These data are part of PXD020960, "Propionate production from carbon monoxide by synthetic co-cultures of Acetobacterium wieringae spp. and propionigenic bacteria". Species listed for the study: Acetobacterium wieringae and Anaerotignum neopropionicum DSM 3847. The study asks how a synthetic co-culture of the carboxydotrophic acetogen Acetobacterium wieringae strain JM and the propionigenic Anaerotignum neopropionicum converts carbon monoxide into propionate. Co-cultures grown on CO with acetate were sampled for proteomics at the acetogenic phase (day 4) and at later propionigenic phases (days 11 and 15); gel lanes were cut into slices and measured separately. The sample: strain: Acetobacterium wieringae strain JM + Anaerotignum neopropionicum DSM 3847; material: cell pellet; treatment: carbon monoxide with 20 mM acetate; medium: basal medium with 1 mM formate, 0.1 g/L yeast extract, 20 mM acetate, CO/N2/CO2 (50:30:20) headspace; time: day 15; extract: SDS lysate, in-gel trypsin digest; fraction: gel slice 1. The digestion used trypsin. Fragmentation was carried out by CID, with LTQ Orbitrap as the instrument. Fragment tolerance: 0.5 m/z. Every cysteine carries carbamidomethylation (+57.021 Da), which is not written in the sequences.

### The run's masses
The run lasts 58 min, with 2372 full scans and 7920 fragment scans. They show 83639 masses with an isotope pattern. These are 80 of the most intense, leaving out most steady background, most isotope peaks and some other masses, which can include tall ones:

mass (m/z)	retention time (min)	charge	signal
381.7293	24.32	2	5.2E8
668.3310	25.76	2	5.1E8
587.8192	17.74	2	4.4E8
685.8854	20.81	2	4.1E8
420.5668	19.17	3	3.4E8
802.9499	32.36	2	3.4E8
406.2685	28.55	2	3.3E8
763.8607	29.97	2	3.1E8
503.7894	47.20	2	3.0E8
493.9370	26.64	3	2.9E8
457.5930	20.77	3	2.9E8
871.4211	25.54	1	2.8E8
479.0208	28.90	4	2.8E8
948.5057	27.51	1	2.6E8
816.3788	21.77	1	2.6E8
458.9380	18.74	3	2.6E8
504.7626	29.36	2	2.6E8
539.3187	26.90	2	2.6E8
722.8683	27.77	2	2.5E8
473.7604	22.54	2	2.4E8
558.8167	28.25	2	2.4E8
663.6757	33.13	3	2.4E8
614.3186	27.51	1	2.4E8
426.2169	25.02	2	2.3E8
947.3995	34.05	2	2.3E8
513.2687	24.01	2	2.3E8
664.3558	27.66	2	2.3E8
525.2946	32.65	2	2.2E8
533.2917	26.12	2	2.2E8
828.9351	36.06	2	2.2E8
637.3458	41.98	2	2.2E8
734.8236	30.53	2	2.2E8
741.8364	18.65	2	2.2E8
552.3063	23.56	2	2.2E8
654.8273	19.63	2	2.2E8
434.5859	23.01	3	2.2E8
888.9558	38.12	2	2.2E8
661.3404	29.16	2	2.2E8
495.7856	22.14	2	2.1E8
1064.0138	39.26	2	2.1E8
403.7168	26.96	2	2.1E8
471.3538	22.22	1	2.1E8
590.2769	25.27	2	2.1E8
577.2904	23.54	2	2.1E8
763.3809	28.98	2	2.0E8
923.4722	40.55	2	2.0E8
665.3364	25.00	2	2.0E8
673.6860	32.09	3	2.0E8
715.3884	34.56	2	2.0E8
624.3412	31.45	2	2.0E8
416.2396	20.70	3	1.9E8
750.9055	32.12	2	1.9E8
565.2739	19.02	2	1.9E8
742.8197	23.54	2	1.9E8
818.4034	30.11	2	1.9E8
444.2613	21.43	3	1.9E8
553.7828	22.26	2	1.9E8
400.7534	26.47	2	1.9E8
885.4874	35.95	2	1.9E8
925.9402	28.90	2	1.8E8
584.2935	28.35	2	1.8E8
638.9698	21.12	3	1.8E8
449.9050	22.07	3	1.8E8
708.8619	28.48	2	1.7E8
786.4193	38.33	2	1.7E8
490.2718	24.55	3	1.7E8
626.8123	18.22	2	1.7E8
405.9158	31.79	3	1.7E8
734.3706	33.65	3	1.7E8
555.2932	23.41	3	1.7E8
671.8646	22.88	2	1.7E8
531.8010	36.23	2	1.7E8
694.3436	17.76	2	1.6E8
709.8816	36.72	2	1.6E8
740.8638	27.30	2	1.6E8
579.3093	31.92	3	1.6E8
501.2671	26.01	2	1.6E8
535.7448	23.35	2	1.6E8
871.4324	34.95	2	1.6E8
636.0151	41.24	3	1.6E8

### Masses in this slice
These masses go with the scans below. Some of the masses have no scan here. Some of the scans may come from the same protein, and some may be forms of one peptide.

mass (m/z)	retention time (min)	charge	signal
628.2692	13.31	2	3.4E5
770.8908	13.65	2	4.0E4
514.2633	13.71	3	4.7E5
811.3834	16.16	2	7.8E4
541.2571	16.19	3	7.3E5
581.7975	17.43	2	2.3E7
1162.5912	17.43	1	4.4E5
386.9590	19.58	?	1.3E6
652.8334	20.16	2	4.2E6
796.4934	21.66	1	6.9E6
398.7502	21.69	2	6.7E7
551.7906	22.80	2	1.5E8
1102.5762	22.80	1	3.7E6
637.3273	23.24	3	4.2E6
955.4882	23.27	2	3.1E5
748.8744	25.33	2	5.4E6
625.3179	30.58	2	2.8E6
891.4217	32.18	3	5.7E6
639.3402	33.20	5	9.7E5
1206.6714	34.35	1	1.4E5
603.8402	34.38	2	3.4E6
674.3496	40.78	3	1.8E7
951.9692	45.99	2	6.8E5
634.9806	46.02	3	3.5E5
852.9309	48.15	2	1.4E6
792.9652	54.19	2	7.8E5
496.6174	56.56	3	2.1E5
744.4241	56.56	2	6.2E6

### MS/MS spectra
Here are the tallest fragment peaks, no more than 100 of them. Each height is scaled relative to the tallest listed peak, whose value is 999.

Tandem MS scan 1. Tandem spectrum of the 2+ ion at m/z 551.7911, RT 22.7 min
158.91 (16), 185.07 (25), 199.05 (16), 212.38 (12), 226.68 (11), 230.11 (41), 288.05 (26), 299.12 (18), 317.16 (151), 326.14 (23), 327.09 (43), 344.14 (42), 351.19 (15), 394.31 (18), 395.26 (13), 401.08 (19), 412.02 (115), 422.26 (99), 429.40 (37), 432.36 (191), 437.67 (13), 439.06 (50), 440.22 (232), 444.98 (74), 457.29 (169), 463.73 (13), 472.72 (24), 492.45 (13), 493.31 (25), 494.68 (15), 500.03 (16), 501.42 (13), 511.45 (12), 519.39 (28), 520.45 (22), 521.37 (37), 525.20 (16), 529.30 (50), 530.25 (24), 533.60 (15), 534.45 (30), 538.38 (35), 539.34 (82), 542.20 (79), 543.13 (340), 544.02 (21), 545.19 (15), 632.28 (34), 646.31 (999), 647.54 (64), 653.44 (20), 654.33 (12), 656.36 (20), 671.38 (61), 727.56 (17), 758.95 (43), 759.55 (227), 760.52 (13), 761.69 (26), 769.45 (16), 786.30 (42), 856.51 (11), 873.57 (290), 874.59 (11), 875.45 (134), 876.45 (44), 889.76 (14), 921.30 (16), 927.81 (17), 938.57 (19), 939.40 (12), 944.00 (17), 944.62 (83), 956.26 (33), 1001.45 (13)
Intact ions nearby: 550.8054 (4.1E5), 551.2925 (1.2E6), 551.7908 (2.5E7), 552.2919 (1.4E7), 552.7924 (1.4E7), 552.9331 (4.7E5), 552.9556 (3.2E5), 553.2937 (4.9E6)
Rank 1: TGANLVDDGLK
Confidence in the match: very strong
From: Flavodoxin (FXB42_15420, A0A5D0WIV0, Acetobacterium wieringae)
Peak assignments: y3+ 317.16 | y4+ 432.36 | y6+ 646.31 | y7+ 759.55 | y8+ 873.57 | y9+ 944.62 | b3+ 230.11 | b4+ 344.14 | b5+ 457.29 | b7+ 671.38 | b8+ 786.30 | y5-H2O+ 529.30 | b4-H2O+ 326.14 | b4-NH3+ 327.09 | b5-NH3+ 440.22 | b6-H2O+ 538.38 | b6-NH3+ 539.34 | p-H2O++ 543.13 | y7+ isotope 760.52 | y8+ isotope 874.59

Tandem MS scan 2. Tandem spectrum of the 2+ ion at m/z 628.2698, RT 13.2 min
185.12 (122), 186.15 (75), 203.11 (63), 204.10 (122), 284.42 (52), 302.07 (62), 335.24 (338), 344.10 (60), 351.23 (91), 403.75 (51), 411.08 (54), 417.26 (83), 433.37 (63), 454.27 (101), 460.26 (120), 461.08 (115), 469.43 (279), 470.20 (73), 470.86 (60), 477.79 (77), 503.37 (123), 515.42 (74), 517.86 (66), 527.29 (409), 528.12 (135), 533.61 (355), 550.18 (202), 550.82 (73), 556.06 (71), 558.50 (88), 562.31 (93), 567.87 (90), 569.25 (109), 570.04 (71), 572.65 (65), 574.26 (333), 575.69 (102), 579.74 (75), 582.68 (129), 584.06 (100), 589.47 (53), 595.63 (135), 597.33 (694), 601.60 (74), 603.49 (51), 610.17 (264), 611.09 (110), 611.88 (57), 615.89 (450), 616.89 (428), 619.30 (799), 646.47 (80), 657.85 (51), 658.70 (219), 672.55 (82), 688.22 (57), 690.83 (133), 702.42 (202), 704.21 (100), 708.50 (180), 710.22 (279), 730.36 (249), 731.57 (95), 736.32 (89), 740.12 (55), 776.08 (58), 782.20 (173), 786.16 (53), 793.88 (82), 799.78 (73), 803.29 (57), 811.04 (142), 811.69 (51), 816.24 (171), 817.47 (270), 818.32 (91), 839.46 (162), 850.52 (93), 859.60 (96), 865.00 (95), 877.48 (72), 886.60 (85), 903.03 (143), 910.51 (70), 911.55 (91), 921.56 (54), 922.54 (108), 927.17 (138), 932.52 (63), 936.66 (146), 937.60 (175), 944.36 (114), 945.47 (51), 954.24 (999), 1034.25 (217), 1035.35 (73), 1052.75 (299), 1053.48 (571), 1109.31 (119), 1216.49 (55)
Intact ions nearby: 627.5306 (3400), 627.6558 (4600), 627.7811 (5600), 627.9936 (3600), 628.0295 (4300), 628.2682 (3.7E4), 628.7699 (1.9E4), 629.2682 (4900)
Rank 1: TTVDECSQMGK
Confidence in the match: very strong
From: Tm-1-like ATP-binding domain-containing protein (ACWI_08340, A0A1F2PK02, Acetobacterium wieringae)
Peak assignments: y2+ 204.10 | y3+ 335.24 | y5+ 550.18 | y6+ 710.22 | y7+ 839.46 | y8+ 954.24 | y8++ 477.79 | y9+ 1053.48 | y9++ 527.29 | b2+ 203.11 | b3+ 302.07 | b4+ 417.26 | b8+ 921.56 | b10+ 1109.31 | b2-H2O+ 185.12 | b6-H2O+ 688.22 | p-H2O++ 619.30

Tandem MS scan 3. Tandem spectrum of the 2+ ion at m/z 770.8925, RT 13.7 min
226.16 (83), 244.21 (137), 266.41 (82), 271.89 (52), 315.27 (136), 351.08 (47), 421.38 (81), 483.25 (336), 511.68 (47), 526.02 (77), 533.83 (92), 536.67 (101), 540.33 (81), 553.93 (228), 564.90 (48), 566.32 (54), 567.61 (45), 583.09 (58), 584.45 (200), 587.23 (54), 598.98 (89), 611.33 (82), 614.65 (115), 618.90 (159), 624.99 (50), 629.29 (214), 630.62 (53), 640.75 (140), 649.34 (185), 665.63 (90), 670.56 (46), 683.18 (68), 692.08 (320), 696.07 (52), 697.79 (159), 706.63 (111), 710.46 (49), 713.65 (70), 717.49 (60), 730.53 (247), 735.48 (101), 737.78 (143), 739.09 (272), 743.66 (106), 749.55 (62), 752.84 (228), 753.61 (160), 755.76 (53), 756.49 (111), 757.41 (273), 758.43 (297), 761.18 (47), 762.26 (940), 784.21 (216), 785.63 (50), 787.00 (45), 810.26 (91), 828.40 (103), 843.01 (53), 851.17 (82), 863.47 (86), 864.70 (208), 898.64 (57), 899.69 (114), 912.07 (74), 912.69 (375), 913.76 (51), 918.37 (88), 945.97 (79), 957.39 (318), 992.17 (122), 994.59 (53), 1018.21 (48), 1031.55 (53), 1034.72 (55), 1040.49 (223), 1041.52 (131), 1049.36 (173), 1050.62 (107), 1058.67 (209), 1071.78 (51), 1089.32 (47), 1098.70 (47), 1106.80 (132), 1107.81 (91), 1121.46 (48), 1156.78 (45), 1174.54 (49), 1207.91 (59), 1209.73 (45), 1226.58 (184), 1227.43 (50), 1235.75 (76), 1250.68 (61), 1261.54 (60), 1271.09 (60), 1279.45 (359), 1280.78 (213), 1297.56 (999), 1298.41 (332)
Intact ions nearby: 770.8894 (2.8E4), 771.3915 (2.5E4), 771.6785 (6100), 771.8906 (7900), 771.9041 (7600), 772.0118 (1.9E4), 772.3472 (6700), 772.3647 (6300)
Rank 1: ASFEGHKAETPAAPK
Confidence in the match: very strong
From: Single-stranded DNA-binding protein (ssbA_1, A0A136WI26, Anaerotignum neopropionicum)
Peak assignments: y2+ 244.21 | y3+ 315.27 | y5+ 483.25 | y6+ 584.45 | y8+ 784.21 | y9+ 912.69 | y10+ 1049.36 | y11+ 1106.80 | y11++ 553.93 | y12+ 1235.75 | y13++ 692.08 | y14++ 735.48 | b6+ 629.29 | b7+ 757.41 | b8+ 828.40 | b9+ 957.39 | b10+ 1058.67 | b12+ 1226.58 | b13+ 1297.56 | y2-H2O+ 226.16 | y6-H2O+ 566.32 | y10-H2O+ 1031.55 | b6-H2O+ 611.33 | b8-H2O+ 810.26 | b10-H2O+ 1040.49 | b13-H2O+ 1279.45 | p-H2O++ 762.26 | y9+ isotope 913.76 | b10-H2O+ isotope 1041.52 | y11+ isotope 1107.81 | b12+ isotope 1227.43 | b13+ isotope 1298.41

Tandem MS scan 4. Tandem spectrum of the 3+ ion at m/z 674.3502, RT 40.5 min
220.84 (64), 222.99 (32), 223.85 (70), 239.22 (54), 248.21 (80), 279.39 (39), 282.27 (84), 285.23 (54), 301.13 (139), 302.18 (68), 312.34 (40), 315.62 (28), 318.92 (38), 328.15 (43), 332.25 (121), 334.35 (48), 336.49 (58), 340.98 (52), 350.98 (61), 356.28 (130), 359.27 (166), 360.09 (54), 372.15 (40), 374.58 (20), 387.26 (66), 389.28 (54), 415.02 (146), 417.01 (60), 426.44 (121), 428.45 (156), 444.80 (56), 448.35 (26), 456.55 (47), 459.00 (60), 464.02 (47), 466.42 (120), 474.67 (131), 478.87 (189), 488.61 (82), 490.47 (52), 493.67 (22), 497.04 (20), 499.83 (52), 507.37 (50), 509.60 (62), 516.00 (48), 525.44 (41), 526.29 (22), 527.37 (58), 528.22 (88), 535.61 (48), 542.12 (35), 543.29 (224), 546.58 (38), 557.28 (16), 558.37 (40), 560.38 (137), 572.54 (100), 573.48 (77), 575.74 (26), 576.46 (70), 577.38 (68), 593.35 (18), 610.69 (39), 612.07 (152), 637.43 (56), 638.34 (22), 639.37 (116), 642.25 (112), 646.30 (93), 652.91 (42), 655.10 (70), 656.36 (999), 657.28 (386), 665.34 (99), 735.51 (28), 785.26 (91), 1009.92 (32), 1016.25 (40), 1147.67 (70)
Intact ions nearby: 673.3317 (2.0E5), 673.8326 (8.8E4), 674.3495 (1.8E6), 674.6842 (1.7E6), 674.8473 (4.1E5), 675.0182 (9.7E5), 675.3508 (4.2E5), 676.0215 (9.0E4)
Rank 1: unassigned

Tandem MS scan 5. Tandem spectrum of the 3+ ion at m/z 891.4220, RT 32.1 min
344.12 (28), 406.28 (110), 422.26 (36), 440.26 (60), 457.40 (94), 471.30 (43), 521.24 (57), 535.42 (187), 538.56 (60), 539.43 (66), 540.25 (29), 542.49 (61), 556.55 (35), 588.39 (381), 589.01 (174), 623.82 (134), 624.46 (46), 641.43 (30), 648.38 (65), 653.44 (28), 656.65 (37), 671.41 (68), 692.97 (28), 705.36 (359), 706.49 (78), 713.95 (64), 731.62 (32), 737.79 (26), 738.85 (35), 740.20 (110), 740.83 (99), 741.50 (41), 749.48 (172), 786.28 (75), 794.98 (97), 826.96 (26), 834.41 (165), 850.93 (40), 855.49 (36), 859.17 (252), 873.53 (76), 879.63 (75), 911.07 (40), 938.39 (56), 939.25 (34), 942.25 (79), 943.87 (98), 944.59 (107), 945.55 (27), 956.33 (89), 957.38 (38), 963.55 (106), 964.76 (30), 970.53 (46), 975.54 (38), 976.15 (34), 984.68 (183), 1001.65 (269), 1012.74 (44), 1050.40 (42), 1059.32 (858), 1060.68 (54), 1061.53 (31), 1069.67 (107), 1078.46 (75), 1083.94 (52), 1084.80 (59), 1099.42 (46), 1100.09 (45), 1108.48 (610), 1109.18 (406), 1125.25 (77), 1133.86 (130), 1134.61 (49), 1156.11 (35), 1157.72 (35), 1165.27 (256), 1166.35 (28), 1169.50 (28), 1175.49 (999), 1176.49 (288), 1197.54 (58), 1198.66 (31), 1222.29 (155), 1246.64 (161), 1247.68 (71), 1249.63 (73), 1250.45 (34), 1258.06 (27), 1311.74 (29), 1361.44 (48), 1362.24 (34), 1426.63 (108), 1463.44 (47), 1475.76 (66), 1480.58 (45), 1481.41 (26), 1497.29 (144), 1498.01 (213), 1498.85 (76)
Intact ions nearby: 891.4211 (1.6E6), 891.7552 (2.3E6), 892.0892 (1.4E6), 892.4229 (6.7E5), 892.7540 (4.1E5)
Against scan 1, this peptide measures about 1569.68 Da heavier. The peaks in common include that scan's b4+, b5+ and b7+.
Rank 1: TGANLVDDGLKINDAPDEEGLEACR
Confidence in the match: very strong
From: Flavodoxin (FXB42_15420, A0A5D0WIV0, Acetobacterium wieringae)
Peak assignments: y3+ 406.28 | y4+ 535.42 | y5+ 648.38 | y6+ 705.36 | y7+ 834.41 | y8+ 963.55 | y9+ 1078.46 | y10+ 1175.49 | y10++ 588.39 | y11+ 1246.64 | y12+ 1361.44 | y13+ 1475.76 | y14++ 794.98 | y15++ 859.17 | y17++ 943.87 | y18++ 1001.65 | y19++ 1059.32 | y20++ 1108.48 | y21++ 1165.27 | y22++ 1222.29 | b4+ 344.12 | b5+ 457.40 | b7+ 671.41 | b10+ 956.33 | b12+ 1197.54 | b13+ 1311.74 | b14+ 1426.63 | b14++ 713.95 | b15+ 1498.01 | b15++ 749.48 | b17++ 855.49 | b19++ 984.68 | b21++ 1069.67 | b22++ 1133.86 | b5-NH3+ 440.26 | y11++ or y17-H2O+++ 623.82 | b15-H2O++ or b15-NH3++ 740.83 | y6+ isotope 706.49 | b10+ isotope 957.38 | y10+ isotope 1176.49 | b12+ isotope 1198.66 | y11+ isotope 1247.68 | b15+ isotope 1498.85

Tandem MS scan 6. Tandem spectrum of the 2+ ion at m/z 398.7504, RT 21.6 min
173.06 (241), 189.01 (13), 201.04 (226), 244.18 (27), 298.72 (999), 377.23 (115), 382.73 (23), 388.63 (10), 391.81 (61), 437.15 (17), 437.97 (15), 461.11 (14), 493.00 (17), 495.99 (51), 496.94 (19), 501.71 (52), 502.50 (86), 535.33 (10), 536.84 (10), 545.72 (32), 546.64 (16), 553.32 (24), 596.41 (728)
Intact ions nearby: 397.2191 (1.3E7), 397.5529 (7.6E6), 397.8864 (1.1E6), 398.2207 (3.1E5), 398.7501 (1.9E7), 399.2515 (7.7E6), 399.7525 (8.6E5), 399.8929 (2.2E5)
Rank 1: SLPVGVPK
Confidence in the match: strong
From: Tm-1-like ATP-binding domain-containing protein (ACWI_08340, A0A1F2PK02, Acetobacterium wieringae)
Peak assignments: y2+ 244.18 | y6+ 596.41 | y6++ 298.72 | b2+ 201.04 | b6+ 553.32 | a2+ 173.06

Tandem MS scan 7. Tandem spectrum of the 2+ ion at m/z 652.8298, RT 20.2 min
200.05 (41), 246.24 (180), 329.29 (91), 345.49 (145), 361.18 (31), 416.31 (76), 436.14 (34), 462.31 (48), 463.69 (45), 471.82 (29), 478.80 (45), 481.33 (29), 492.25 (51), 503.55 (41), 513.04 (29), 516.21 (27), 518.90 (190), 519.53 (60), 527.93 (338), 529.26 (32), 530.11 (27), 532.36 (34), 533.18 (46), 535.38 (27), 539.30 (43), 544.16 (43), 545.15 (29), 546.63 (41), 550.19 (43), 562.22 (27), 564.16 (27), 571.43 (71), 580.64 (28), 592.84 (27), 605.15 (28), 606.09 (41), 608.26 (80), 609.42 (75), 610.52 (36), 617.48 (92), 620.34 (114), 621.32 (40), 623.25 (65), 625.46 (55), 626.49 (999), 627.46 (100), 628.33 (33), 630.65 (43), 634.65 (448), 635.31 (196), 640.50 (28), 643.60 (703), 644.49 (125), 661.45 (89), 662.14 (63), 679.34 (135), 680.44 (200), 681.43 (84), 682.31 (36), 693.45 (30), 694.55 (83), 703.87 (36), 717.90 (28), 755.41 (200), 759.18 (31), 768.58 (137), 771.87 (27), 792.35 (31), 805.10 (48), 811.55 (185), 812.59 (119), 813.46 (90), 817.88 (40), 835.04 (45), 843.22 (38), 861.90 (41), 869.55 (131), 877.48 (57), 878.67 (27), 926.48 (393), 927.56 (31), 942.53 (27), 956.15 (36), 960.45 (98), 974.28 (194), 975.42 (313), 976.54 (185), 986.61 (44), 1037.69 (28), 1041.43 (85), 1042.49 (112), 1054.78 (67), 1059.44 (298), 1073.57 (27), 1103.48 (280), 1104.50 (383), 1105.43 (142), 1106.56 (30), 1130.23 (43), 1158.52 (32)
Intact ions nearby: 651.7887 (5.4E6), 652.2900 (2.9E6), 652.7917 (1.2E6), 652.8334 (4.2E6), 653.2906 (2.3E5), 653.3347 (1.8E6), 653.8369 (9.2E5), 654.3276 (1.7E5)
Rank 1: YSQGNEPLAVAR
Confidence in the match: strong
From: Single-stranded DNA-binding protein (ssbA_1, A0A136WI26, Anaerotignum neopropionicum)
Peak assignments: y2+ 246.24 | y3+ 345.49 | y4+ 416.31 | y5+ 529.26 | y6+ 626.49 | y7+ 755.41 | y8+ 869.55 | y9+ 926.48 | y10+ 1054.78 | y10++ 527.93 | b4+ 436.14 | b5+ 550.19 | b6+ 679.34 | b9+ 960.45 | b10+ 1059.44 | y10-NH3+ 1037.69 | b3-H2O+ 361.18 | b5-H2O+ 532.36 | b5-NH3+ 533.18 | b6-H2O+ 661.45 | b9-H2O+ 942.53 | b10-H2O+ 1041.43 | b10-NH3+ 1042.49 | p-H2O++ 643.60 | y6+ isotope 627.46 | y9+ isotope 927.56

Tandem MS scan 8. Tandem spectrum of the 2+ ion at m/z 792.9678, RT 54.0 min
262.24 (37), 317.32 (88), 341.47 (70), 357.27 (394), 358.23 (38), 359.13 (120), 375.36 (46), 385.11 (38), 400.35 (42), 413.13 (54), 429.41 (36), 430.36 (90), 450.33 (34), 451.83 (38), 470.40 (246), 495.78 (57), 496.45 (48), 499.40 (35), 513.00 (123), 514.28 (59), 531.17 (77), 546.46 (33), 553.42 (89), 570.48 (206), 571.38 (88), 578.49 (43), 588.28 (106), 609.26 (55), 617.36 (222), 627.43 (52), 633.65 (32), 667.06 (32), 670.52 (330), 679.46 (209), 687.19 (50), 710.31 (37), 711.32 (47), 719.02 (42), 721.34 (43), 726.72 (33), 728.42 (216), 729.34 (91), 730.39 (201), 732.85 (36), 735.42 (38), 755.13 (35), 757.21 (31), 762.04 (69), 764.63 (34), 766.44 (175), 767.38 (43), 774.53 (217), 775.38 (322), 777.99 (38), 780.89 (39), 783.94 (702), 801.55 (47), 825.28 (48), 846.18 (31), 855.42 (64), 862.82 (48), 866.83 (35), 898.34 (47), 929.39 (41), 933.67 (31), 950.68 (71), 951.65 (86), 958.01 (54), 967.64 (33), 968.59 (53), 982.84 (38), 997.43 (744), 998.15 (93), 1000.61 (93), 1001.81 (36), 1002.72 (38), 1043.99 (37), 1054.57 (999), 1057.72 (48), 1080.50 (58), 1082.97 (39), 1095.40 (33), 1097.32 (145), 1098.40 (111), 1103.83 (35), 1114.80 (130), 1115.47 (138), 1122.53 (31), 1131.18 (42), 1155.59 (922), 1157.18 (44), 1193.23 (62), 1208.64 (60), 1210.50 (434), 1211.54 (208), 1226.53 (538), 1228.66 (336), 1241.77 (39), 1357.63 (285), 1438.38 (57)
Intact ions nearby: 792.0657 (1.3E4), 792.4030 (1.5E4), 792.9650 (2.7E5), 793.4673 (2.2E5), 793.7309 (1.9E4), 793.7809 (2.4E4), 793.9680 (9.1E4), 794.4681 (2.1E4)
Rank 1: LNMATGPVALFLPLK
Confidence in the match: very strong
From: Tm-1-like ATP-binding domain-containing protein (ACWI_08340, A0A1F2PK02, Acetobacterium wieringae)
Peak assignments: y3+ 357.27 | y4+ 470.40 | y5+ 617.36 | y6+ 730.39 | y7+ 801.55 | y9+ 997.43 | y10+ 1054.57 | y11+ 1155.59 | y12+ 1226.53 | y13+ 1357.63 | y13++ 679.46 | b3+ 359.13 | b4+ 430.36 | b5+ 531.17 | b6+ 588.28 | b9+ 855.42 | b10+ 968.59 | b11+ 1115.47 | b12+ 1228.66 | y12-H2O+ 1208.64 | y13-H2O++ 670.52 | b4-NH3+ 413.13 | b5-H2O+ 513.00 | b5-NH3+ 514.28 | b8-H2O+ 766.44 | b11-H2O+ 1097.32 | b12-H2O+ 1210.50 | p-H2O++ 783.94 | y3+ isotope 358.23 | b11-H2O+ isotope 1098.40

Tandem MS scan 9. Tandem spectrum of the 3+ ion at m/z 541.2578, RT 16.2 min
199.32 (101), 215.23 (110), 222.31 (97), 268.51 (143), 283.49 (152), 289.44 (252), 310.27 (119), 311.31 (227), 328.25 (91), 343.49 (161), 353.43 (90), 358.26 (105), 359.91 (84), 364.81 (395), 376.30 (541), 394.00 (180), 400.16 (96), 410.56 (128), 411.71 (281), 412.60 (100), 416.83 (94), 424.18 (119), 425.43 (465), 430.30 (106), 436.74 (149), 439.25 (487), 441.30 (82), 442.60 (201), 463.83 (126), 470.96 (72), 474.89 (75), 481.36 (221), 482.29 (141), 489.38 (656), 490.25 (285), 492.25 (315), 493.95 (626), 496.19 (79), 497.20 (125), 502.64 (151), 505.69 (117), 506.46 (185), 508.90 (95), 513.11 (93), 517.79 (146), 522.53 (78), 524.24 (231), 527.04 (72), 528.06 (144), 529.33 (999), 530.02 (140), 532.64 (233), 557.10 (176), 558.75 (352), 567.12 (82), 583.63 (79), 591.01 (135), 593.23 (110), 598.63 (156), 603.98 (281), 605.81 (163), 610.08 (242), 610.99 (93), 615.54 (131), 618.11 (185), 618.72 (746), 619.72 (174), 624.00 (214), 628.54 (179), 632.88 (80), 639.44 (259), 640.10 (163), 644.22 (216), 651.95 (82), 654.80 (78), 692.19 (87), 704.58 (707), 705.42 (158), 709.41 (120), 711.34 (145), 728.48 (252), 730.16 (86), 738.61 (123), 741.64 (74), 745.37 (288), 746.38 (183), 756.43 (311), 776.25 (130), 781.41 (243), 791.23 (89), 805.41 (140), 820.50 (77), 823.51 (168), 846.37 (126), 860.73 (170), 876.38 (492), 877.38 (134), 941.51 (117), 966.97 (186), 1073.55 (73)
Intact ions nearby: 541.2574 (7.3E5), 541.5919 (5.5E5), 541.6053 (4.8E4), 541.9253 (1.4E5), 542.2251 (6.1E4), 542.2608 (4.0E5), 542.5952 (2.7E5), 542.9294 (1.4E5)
Rank 1: ANKENSTMQEISNR
Confidence in the match: very strong
From: Cysteine--tRNA ligase (cysS, A0A136WD34, Anaerotignum neopropionicum)
Peak assignments: y2+ 289.44 | y3+ 376.30 | y4+ 489.38 | y11++ 654.80 | y13++ 776.25 | b4++ 222.31 | b7+ 745.37 | b8+ 876.38 | b11++ 624.00 | b9-H2O++ 493.95 | y4+ isotope 490.25

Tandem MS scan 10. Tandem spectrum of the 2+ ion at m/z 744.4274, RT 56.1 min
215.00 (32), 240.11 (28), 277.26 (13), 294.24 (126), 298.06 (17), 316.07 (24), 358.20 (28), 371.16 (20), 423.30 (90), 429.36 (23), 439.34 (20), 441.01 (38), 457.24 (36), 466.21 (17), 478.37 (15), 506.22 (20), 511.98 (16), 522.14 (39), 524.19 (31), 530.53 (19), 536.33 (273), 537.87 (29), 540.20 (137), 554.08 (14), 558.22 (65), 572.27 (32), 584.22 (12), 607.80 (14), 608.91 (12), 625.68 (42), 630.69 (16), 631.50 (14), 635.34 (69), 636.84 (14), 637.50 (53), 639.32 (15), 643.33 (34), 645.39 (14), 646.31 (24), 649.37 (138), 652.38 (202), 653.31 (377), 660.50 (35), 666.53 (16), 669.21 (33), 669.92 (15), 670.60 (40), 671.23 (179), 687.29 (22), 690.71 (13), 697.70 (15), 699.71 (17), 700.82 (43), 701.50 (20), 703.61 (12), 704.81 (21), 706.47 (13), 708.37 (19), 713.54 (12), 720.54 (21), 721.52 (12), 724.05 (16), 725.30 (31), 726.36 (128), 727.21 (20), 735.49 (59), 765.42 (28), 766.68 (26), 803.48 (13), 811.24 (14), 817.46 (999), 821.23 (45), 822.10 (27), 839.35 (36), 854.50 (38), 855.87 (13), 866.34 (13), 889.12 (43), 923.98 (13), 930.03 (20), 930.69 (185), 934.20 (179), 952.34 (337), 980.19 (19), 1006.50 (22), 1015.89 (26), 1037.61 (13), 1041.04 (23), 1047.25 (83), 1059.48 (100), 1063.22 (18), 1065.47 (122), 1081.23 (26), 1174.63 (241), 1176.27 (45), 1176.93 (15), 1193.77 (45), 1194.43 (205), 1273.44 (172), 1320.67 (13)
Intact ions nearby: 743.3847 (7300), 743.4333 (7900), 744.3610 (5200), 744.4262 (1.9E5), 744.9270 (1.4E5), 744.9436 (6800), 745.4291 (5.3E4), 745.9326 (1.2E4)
Rank 1: LTVDEIPAILEKF
Confidence in the match: strong
From: NAD(P)H-dependent oxidoreductase subunit E (hndA_2, A0A1F2PKN6, Acetobacterium wieringae)
Peak assignments: y2+ 294.24 | y3+ 423.30 | y4+ 536.33 | y5+ 649.37 | y6+ 720.54 | y7+ 817.46 | y8+ 930.69 | y9+ 1059.48 | y10+ 1174.63 | y11+ 1273.44 | y11++ 637.50 | b2+ 215.00 | b4+ 429.36 | b5+ 558.22 | b6+ 671.23 | b8+ 839.35 | b9+ 952.34 | b10+ 1065.47 | b11+ 1194.43 | b5-H2O+ 540.20 | b6-H2O+ 653.31 | a6+ 643.33 | p-H2O++ 735.49 | y6+ isotope 721.52

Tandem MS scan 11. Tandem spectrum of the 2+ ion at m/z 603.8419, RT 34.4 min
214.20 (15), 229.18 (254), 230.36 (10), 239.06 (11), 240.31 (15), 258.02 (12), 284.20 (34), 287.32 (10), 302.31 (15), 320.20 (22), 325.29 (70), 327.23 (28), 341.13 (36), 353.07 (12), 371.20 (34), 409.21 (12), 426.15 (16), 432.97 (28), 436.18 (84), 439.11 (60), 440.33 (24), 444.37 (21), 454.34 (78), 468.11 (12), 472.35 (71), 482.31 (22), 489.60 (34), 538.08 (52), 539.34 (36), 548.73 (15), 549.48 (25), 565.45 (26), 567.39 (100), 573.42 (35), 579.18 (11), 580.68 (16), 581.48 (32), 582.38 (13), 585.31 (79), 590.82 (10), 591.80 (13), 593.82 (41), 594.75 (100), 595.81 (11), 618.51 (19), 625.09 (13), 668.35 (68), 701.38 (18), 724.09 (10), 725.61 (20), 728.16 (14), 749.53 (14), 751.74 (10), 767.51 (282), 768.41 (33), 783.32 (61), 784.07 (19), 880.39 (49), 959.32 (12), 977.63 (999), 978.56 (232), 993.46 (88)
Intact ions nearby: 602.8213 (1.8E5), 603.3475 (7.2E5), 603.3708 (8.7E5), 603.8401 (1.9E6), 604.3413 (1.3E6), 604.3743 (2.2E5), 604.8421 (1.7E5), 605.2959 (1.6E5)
Rank 1: NVLIVGTFDTK
Confidence in the match: very strong
From: Tm-1-like ATP-binding domain-containing protein (ACWI_08340, A0A1F2PK02, Acetobacterium wieringae)
Peak assignments: y6+ 668.35 | y7+ 767.51 | y8+ 880.39 | y9+ 993.46 | b3+ 327.23 | b5+ 539.34 | p-H2O++ 594.75 | y7+ isotope 768.41

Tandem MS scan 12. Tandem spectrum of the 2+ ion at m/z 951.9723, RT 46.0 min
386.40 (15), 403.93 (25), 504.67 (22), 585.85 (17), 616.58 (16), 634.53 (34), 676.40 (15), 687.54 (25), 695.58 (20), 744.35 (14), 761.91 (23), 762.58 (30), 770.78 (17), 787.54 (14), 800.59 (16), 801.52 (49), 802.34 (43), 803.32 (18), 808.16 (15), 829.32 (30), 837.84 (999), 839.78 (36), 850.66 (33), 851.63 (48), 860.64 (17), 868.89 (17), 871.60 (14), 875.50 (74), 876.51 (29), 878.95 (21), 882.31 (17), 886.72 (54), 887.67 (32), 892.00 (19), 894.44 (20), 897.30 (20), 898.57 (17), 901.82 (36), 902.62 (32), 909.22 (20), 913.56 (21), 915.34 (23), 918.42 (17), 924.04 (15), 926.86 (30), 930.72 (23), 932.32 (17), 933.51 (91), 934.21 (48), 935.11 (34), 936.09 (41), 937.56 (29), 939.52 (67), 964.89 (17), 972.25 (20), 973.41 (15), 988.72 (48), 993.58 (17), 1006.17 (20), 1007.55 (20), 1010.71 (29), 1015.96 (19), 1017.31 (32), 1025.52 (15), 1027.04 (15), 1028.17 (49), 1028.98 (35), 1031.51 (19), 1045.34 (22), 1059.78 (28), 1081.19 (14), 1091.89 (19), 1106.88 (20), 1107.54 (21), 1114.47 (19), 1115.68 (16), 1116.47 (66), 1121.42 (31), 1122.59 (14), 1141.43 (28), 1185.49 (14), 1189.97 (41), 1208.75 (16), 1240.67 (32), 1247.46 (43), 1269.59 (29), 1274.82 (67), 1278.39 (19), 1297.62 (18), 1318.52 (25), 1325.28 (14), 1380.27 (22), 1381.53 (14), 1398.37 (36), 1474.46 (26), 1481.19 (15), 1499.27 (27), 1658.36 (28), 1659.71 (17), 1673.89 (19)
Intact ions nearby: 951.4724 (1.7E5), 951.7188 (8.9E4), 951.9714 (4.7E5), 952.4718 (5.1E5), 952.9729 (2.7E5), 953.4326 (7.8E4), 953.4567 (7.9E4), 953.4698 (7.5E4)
Rank 1: EVPGCLMQILQETQEK
Confidence in the match: very strong
From: NAD(P)H-dependent oxidoreductase subunit E (hndA_2, A0A1F2PKN6, Acetobacterium wieringae)
Peak assignments: y7+ 875.50 | y9+ 1116.47 | y10+ 1247.46 | y14++ 837.84 | b8+ 915.34 | b10+ 1141.43 | b11+ 1269.59 | y7+ isotope 876.51

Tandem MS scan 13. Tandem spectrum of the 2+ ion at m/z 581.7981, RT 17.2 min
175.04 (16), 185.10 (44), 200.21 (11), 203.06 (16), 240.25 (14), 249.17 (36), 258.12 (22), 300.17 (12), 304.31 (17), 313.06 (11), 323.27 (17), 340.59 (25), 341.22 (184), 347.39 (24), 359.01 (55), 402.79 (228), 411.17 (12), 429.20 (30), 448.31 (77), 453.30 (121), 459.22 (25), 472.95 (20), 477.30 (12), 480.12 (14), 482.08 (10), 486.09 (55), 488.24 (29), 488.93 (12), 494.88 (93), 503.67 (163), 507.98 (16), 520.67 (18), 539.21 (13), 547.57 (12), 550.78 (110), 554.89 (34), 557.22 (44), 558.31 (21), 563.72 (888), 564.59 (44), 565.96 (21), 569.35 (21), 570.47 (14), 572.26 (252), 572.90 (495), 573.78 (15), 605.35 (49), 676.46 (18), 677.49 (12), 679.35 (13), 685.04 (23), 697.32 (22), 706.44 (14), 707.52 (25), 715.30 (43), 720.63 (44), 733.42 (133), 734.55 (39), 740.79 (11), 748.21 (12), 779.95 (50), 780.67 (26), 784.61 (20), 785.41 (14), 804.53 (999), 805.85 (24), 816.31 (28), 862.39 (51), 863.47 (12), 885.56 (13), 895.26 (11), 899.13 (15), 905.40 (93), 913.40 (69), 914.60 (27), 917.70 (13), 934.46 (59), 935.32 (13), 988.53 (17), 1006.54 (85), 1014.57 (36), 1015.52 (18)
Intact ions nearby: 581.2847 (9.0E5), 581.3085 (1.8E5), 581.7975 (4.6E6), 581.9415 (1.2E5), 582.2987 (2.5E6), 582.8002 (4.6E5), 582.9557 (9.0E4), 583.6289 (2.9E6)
Rank 1: GVTTPCVTTAR
Confidence in the match: very strong
From: Tm-1-like ATP-binding domain-containing protein (ACWI_08340, A0A1F2PK02, Acetobacterium wieringae)
Peak assignments: y3+ 347.39 | y4+ 448.31 | y6+ 707.52 | y7+ 804.53 | y7++ 402.79 | y8+ 905.40 | y8++ 453.30 | y9+ 1006.54 | y9++ 503.67 | b3+ 258.12 | b7+ 715.30 | b8+ 816.31 | y9-H2O++ 494.88 | b4-H2O+ 341.22 | b7-H2O+ 697.32 | p-H2O++ 572.90

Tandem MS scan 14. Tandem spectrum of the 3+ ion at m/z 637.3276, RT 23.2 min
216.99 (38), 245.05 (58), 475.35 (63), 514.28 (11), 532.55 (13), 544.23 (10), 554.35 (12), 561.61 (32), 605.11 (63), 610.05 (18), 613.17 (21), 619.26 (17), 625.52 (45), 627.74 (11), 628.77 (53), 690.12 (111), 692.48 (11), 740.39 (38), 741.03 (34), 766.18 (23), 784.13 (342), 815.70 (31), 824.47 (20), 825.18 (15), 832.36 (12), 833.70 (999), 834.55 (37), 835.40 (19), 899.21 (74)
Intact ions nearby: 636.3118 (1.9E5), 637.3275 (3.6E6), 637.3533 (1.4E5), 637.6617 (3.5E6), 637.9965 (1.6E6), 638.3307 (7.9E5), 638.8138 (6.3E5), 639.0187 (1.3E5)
Rank 1: IMVSTVASGDTRPYVGEK
Confidence in the match: very strong
From: Tm-1-like ATP-binding domain-containing protein (ACWI_08340, A0A1F2PK02, Acetobacterium wieringae)
Peak assignments: y8++ 475.35 | y10++ 561.61 | y11++ 605.11 | y13++ 690.12 | y15++ 784.13 | y16++ 833.70 | y17++ 899.21 | b2+ 245.05 | y16-H2O++ 824.47

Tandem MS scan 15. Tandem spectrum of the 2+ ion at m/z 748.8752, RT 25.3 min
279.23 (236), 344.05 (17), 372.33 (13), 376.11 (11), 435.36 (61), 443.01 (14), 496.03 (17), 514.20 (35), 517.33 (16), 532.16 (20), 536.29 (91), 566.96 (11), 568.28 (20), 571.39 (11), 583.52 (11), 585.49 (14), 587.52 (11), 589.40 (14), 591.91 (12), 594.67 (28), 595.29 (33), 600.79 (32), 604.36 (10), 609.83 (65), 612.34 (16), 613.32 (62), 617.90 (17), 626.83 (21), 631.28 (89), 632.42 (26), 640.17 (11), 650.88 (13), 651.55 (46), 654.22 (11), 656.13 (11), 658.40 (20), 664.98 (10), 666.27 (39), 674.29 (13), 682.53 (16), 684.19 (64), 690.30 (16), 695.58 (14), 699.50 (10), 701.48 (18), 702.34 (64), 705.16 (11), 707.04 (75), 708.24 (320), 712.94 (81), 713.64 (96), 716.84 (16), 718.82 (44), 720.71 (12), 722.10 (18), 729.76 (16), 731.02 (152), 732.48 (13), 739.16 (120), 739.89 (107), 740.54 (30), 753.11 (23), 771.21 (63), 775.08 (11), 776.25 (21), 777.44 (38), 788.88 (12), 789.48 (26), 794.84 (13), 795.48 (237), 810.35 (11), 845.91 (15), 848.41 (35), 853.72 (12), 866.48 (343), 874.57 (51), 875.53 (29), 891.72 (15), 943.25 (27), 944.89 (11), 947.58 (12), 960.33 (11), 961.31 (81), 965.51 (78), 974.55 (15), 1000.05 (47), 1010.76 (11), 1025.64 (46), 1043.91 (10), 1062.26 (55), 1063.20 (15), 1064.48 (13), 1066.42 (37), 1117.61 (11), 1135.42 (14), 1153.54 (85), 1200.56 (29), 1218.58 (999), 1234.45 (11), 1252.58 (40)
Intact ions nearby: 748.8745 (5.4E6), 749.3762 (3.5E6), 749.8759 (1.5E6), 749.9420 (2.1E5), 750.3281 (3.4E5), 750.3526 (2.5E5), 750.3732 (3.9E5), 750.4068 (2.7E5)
Rank 1: IMVSTVASGDTRPY
Confidence in the match: very strong
From: Tm-1-like ATP-binding domain-containing protein (ACWI_08340, A0A1F2PK02, Acetobacterium wieringae)
Peak assignments: y2+ 279.23 | y3+ 435.36 | y4+ 536.29 | y5+ 651.55 | y6+ 708.24 | y7+ 795.48 | y8+ 866.48 | y9+ 965.51 | y10+ 1066.42 | y11+ 1153.54 | y12+ 1252.58 | y12++ 626.83 | b6+ 631.28 | b7+ 702.34 | b8+ 789.48 | b10+ 961.31 | b12+ 1218.58 | y7-H2O+ 777.44 | y8-H2O+ 848.41 | b5-H2O+ 514.20 | b6-H2O+ 613.32 | b12-H2O+ 1200.56 | p-H2O++ 739.89 | b6+ isotope 632.42

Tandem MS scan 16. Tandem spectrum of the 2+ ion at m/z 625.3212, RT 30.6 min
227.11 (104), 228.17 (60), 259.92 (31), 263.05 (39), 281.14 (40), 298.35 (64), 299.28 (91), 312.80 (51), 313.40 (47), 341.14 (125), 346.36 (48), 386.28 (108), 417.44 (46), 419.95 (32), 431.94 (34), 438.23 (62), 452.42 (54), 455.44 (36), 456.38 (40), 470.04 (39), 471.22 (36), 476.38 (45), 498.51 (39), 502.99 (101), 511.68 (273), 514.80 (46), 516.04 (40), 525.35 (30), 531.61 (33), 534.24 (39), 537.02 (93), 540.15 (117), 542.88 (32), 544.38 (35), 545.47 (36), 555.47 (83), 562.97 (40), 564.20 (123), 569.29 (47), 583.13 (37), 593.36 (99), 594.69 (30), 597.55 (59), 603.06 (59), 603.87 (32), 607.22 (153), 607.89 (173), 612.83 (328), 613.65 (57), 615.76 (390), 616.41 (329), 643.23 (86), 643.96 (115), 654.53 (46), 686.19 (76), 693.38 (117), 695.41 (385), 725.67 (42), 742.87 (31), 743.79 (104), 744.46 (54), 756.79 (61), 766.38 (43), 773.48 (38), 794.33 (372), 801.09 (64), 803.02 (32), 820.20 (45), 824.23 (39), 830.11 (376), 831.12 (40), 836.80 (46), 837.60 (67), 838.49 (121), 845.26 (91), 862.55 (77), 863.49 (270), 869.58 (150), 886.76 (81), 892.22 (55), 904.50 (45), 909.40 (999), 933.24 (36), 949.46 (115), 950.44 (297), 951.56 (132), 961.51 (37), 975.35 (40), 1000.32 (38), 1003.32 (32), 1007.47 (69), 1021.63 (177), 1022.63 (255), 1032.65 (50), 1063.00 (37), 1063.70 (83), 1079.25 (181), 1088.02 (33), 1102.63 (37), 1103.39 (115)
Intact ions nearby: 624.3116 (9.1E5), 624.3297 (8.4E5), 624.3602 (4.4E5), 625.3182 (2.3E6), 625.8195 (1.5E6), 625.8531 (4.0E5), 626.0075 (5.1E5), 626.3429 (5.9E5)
Rank 1: GLGIDVMM[Oxidation]AGAAK
Confidence in the match: very strong
From: Tm-1-like ATP-binding domain-containing protein (ACWI_08340, A0A1F2PK02, Acetobacterium wieringae)
Peak assignments: y6+ 564.20 | y7+ 695.41 | y8+ 794.33 | y9+ 909.40 | y10+ 1022.63 | y10++ 511.68 | y11+ 1079.25 | y11++ 540.15 | b4+ 341.14 | b6+ 555.47 | b7+ 686.19 | b9+ 904.50 | b10+ 961.51 | b12+ 1103.39 | b5-H2O+ 438.23 | p-H2O++ 616.41

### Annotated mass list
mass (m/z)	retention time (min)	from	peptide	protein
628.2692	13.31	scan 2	TTVDECSQMGK	Tm-1-like ATP-binding domain-containing protein (A0A1F2PK02)
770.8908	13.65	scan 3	ASFEGHKAETPAAPK	Single-stranded DNA-binding protein (A0A136WI26)
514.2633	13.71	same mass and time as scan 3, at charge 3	ASFEGHKAETPAAPK	Single-stranded DNA-binding protein (A0A136WI26)
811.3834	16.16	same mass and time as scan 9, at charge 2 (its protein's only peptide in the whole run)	ANKENSTMQEISNR	cysS (rests on one peptide)
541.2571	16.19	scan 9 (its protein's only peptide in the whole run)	ANKENSTMQEISNR	cysS (rests on one peptide)
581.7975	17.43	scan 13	GVTTPCVTTAR	Tm-1-like ATP-binding domain-containing protein (A0A1F2PK02)
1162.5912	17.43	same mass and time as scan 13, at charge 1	GVTTPCVTTAR	Tm-1-like ATP-binding domain-containing protein (A0A1F2PK02)
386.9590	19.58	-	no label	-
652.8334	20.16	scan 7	YSQGNEPLAVAR	Single-stranded DNA-binding protein (A0A136WI26)
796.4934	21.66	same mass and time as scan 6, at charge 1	SLPVGVPK	Tm-1-like ATP-binding domain-containing protein (A0A1F2PK02)
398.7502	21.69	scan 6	SLPVGVPK	Tm-1-like ATP-binding domain-containing protein (A0A1F2PK02)
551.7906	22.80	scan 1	TGANLVDDGLK	Flavodoxin (A0A5D0WIV0)
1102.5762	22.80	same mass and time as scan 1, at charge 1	TGANLVDDGLK	Flavodoxin (A0A5D0WIV0)
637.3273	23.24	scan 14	IMVSTVASGDTRPYVGEK	Tm-1-like ATP-binding domain-containing protein (A0A1F2PK02)
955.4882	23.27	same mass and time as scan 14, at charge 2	IMVSTVASGDTRPYVGEK	Tm-1-like ATP-binding domain-containing protein (A0A1F2PK02)
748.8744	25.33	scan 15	IMVSTVASGDTRPY	Tm-1-like ATP-binding domain-containing protein (A0A1F2PK02)
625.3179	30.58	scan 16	GLGIDVMM[Oxidation]AGAAK	Tm-1-like ATP-binding domain-containing protein (A0A1F2PK02)
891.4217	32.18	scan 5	TGANLVDDGLKINDAPDEEGLEACR	Flavodoxin (A0A5D0WIV0)
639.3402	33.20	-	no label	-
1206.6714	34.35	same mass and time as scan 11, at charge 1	NVLIVGTFDTK	Tm-1-like ATP-binding domain-containing protein (A0A1F2PK02)
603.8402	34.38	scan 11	NVLIVGTFDTK	Tm-1-like ATP-binding domain-containing protein (A0A1F2PK02)
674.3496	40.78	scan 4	no label	-
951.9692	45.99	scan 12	EVPGCLMQILQETQEK	NAD(P)H-dependent oxidoreductase subunit E (A0A1F2PKN6)
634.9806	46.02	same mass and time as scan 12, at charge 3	EVPGCLMQILQETQEK	NAD(P)H-dependent oxidoreductase subunit E (A0A1F2PKN6)
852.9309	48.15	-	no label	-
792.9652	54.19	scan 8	LNMATGPVALFLPLK	Tm-1-like ATP-binding domain-containing protein (A0A1F2PK02)
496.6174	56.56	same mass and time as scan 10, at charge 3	LTVDEIPAILEKF	NAD(P)H-dependent oxidoreductase subunit E (A0A1F2PKN6)
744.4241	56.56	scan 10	LTVDEIPAILEKF	NAD(P)H-dependent oxidoreductase subunit E (A0A1F2PKN6)

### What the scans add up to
- Scans 1 and 5: 2 peptides of Flavodoxin (FXB42_15420, A0A5D0WIV0, Acetobacterium wieringae). These scans cover residues 110-134 of its 145 residues.
- Scans 2, 6, 8, 11, 13, 14, 15 and 16: 8 peptides of Tm-1-like ATP-binding domain-containing protein (ACWI_08340, A0A1F2PK02, Acetobacterium wieringae). These scans cover residues 3-13, 71-83, 115-140, 193-203, 311-321 and 327-341 of its 405 residues.
- Scans 3 and 7: 2 peptides of Single-stranded DNA-binding protein (ssbA_1, A0A136WI26, Anaerotignum neopropionicum). These scans cover residues 18-29 and 107-121 of its 143 residues.
- Scans 10 and 12: 2 peptides of NAD(P)H-dependent oxidoreductase subunit E (hndA_2, A0A1F2PKN6, Acetobacterium wieringae). These scans cover residues 22-37 and 144-156 of its 156 residues.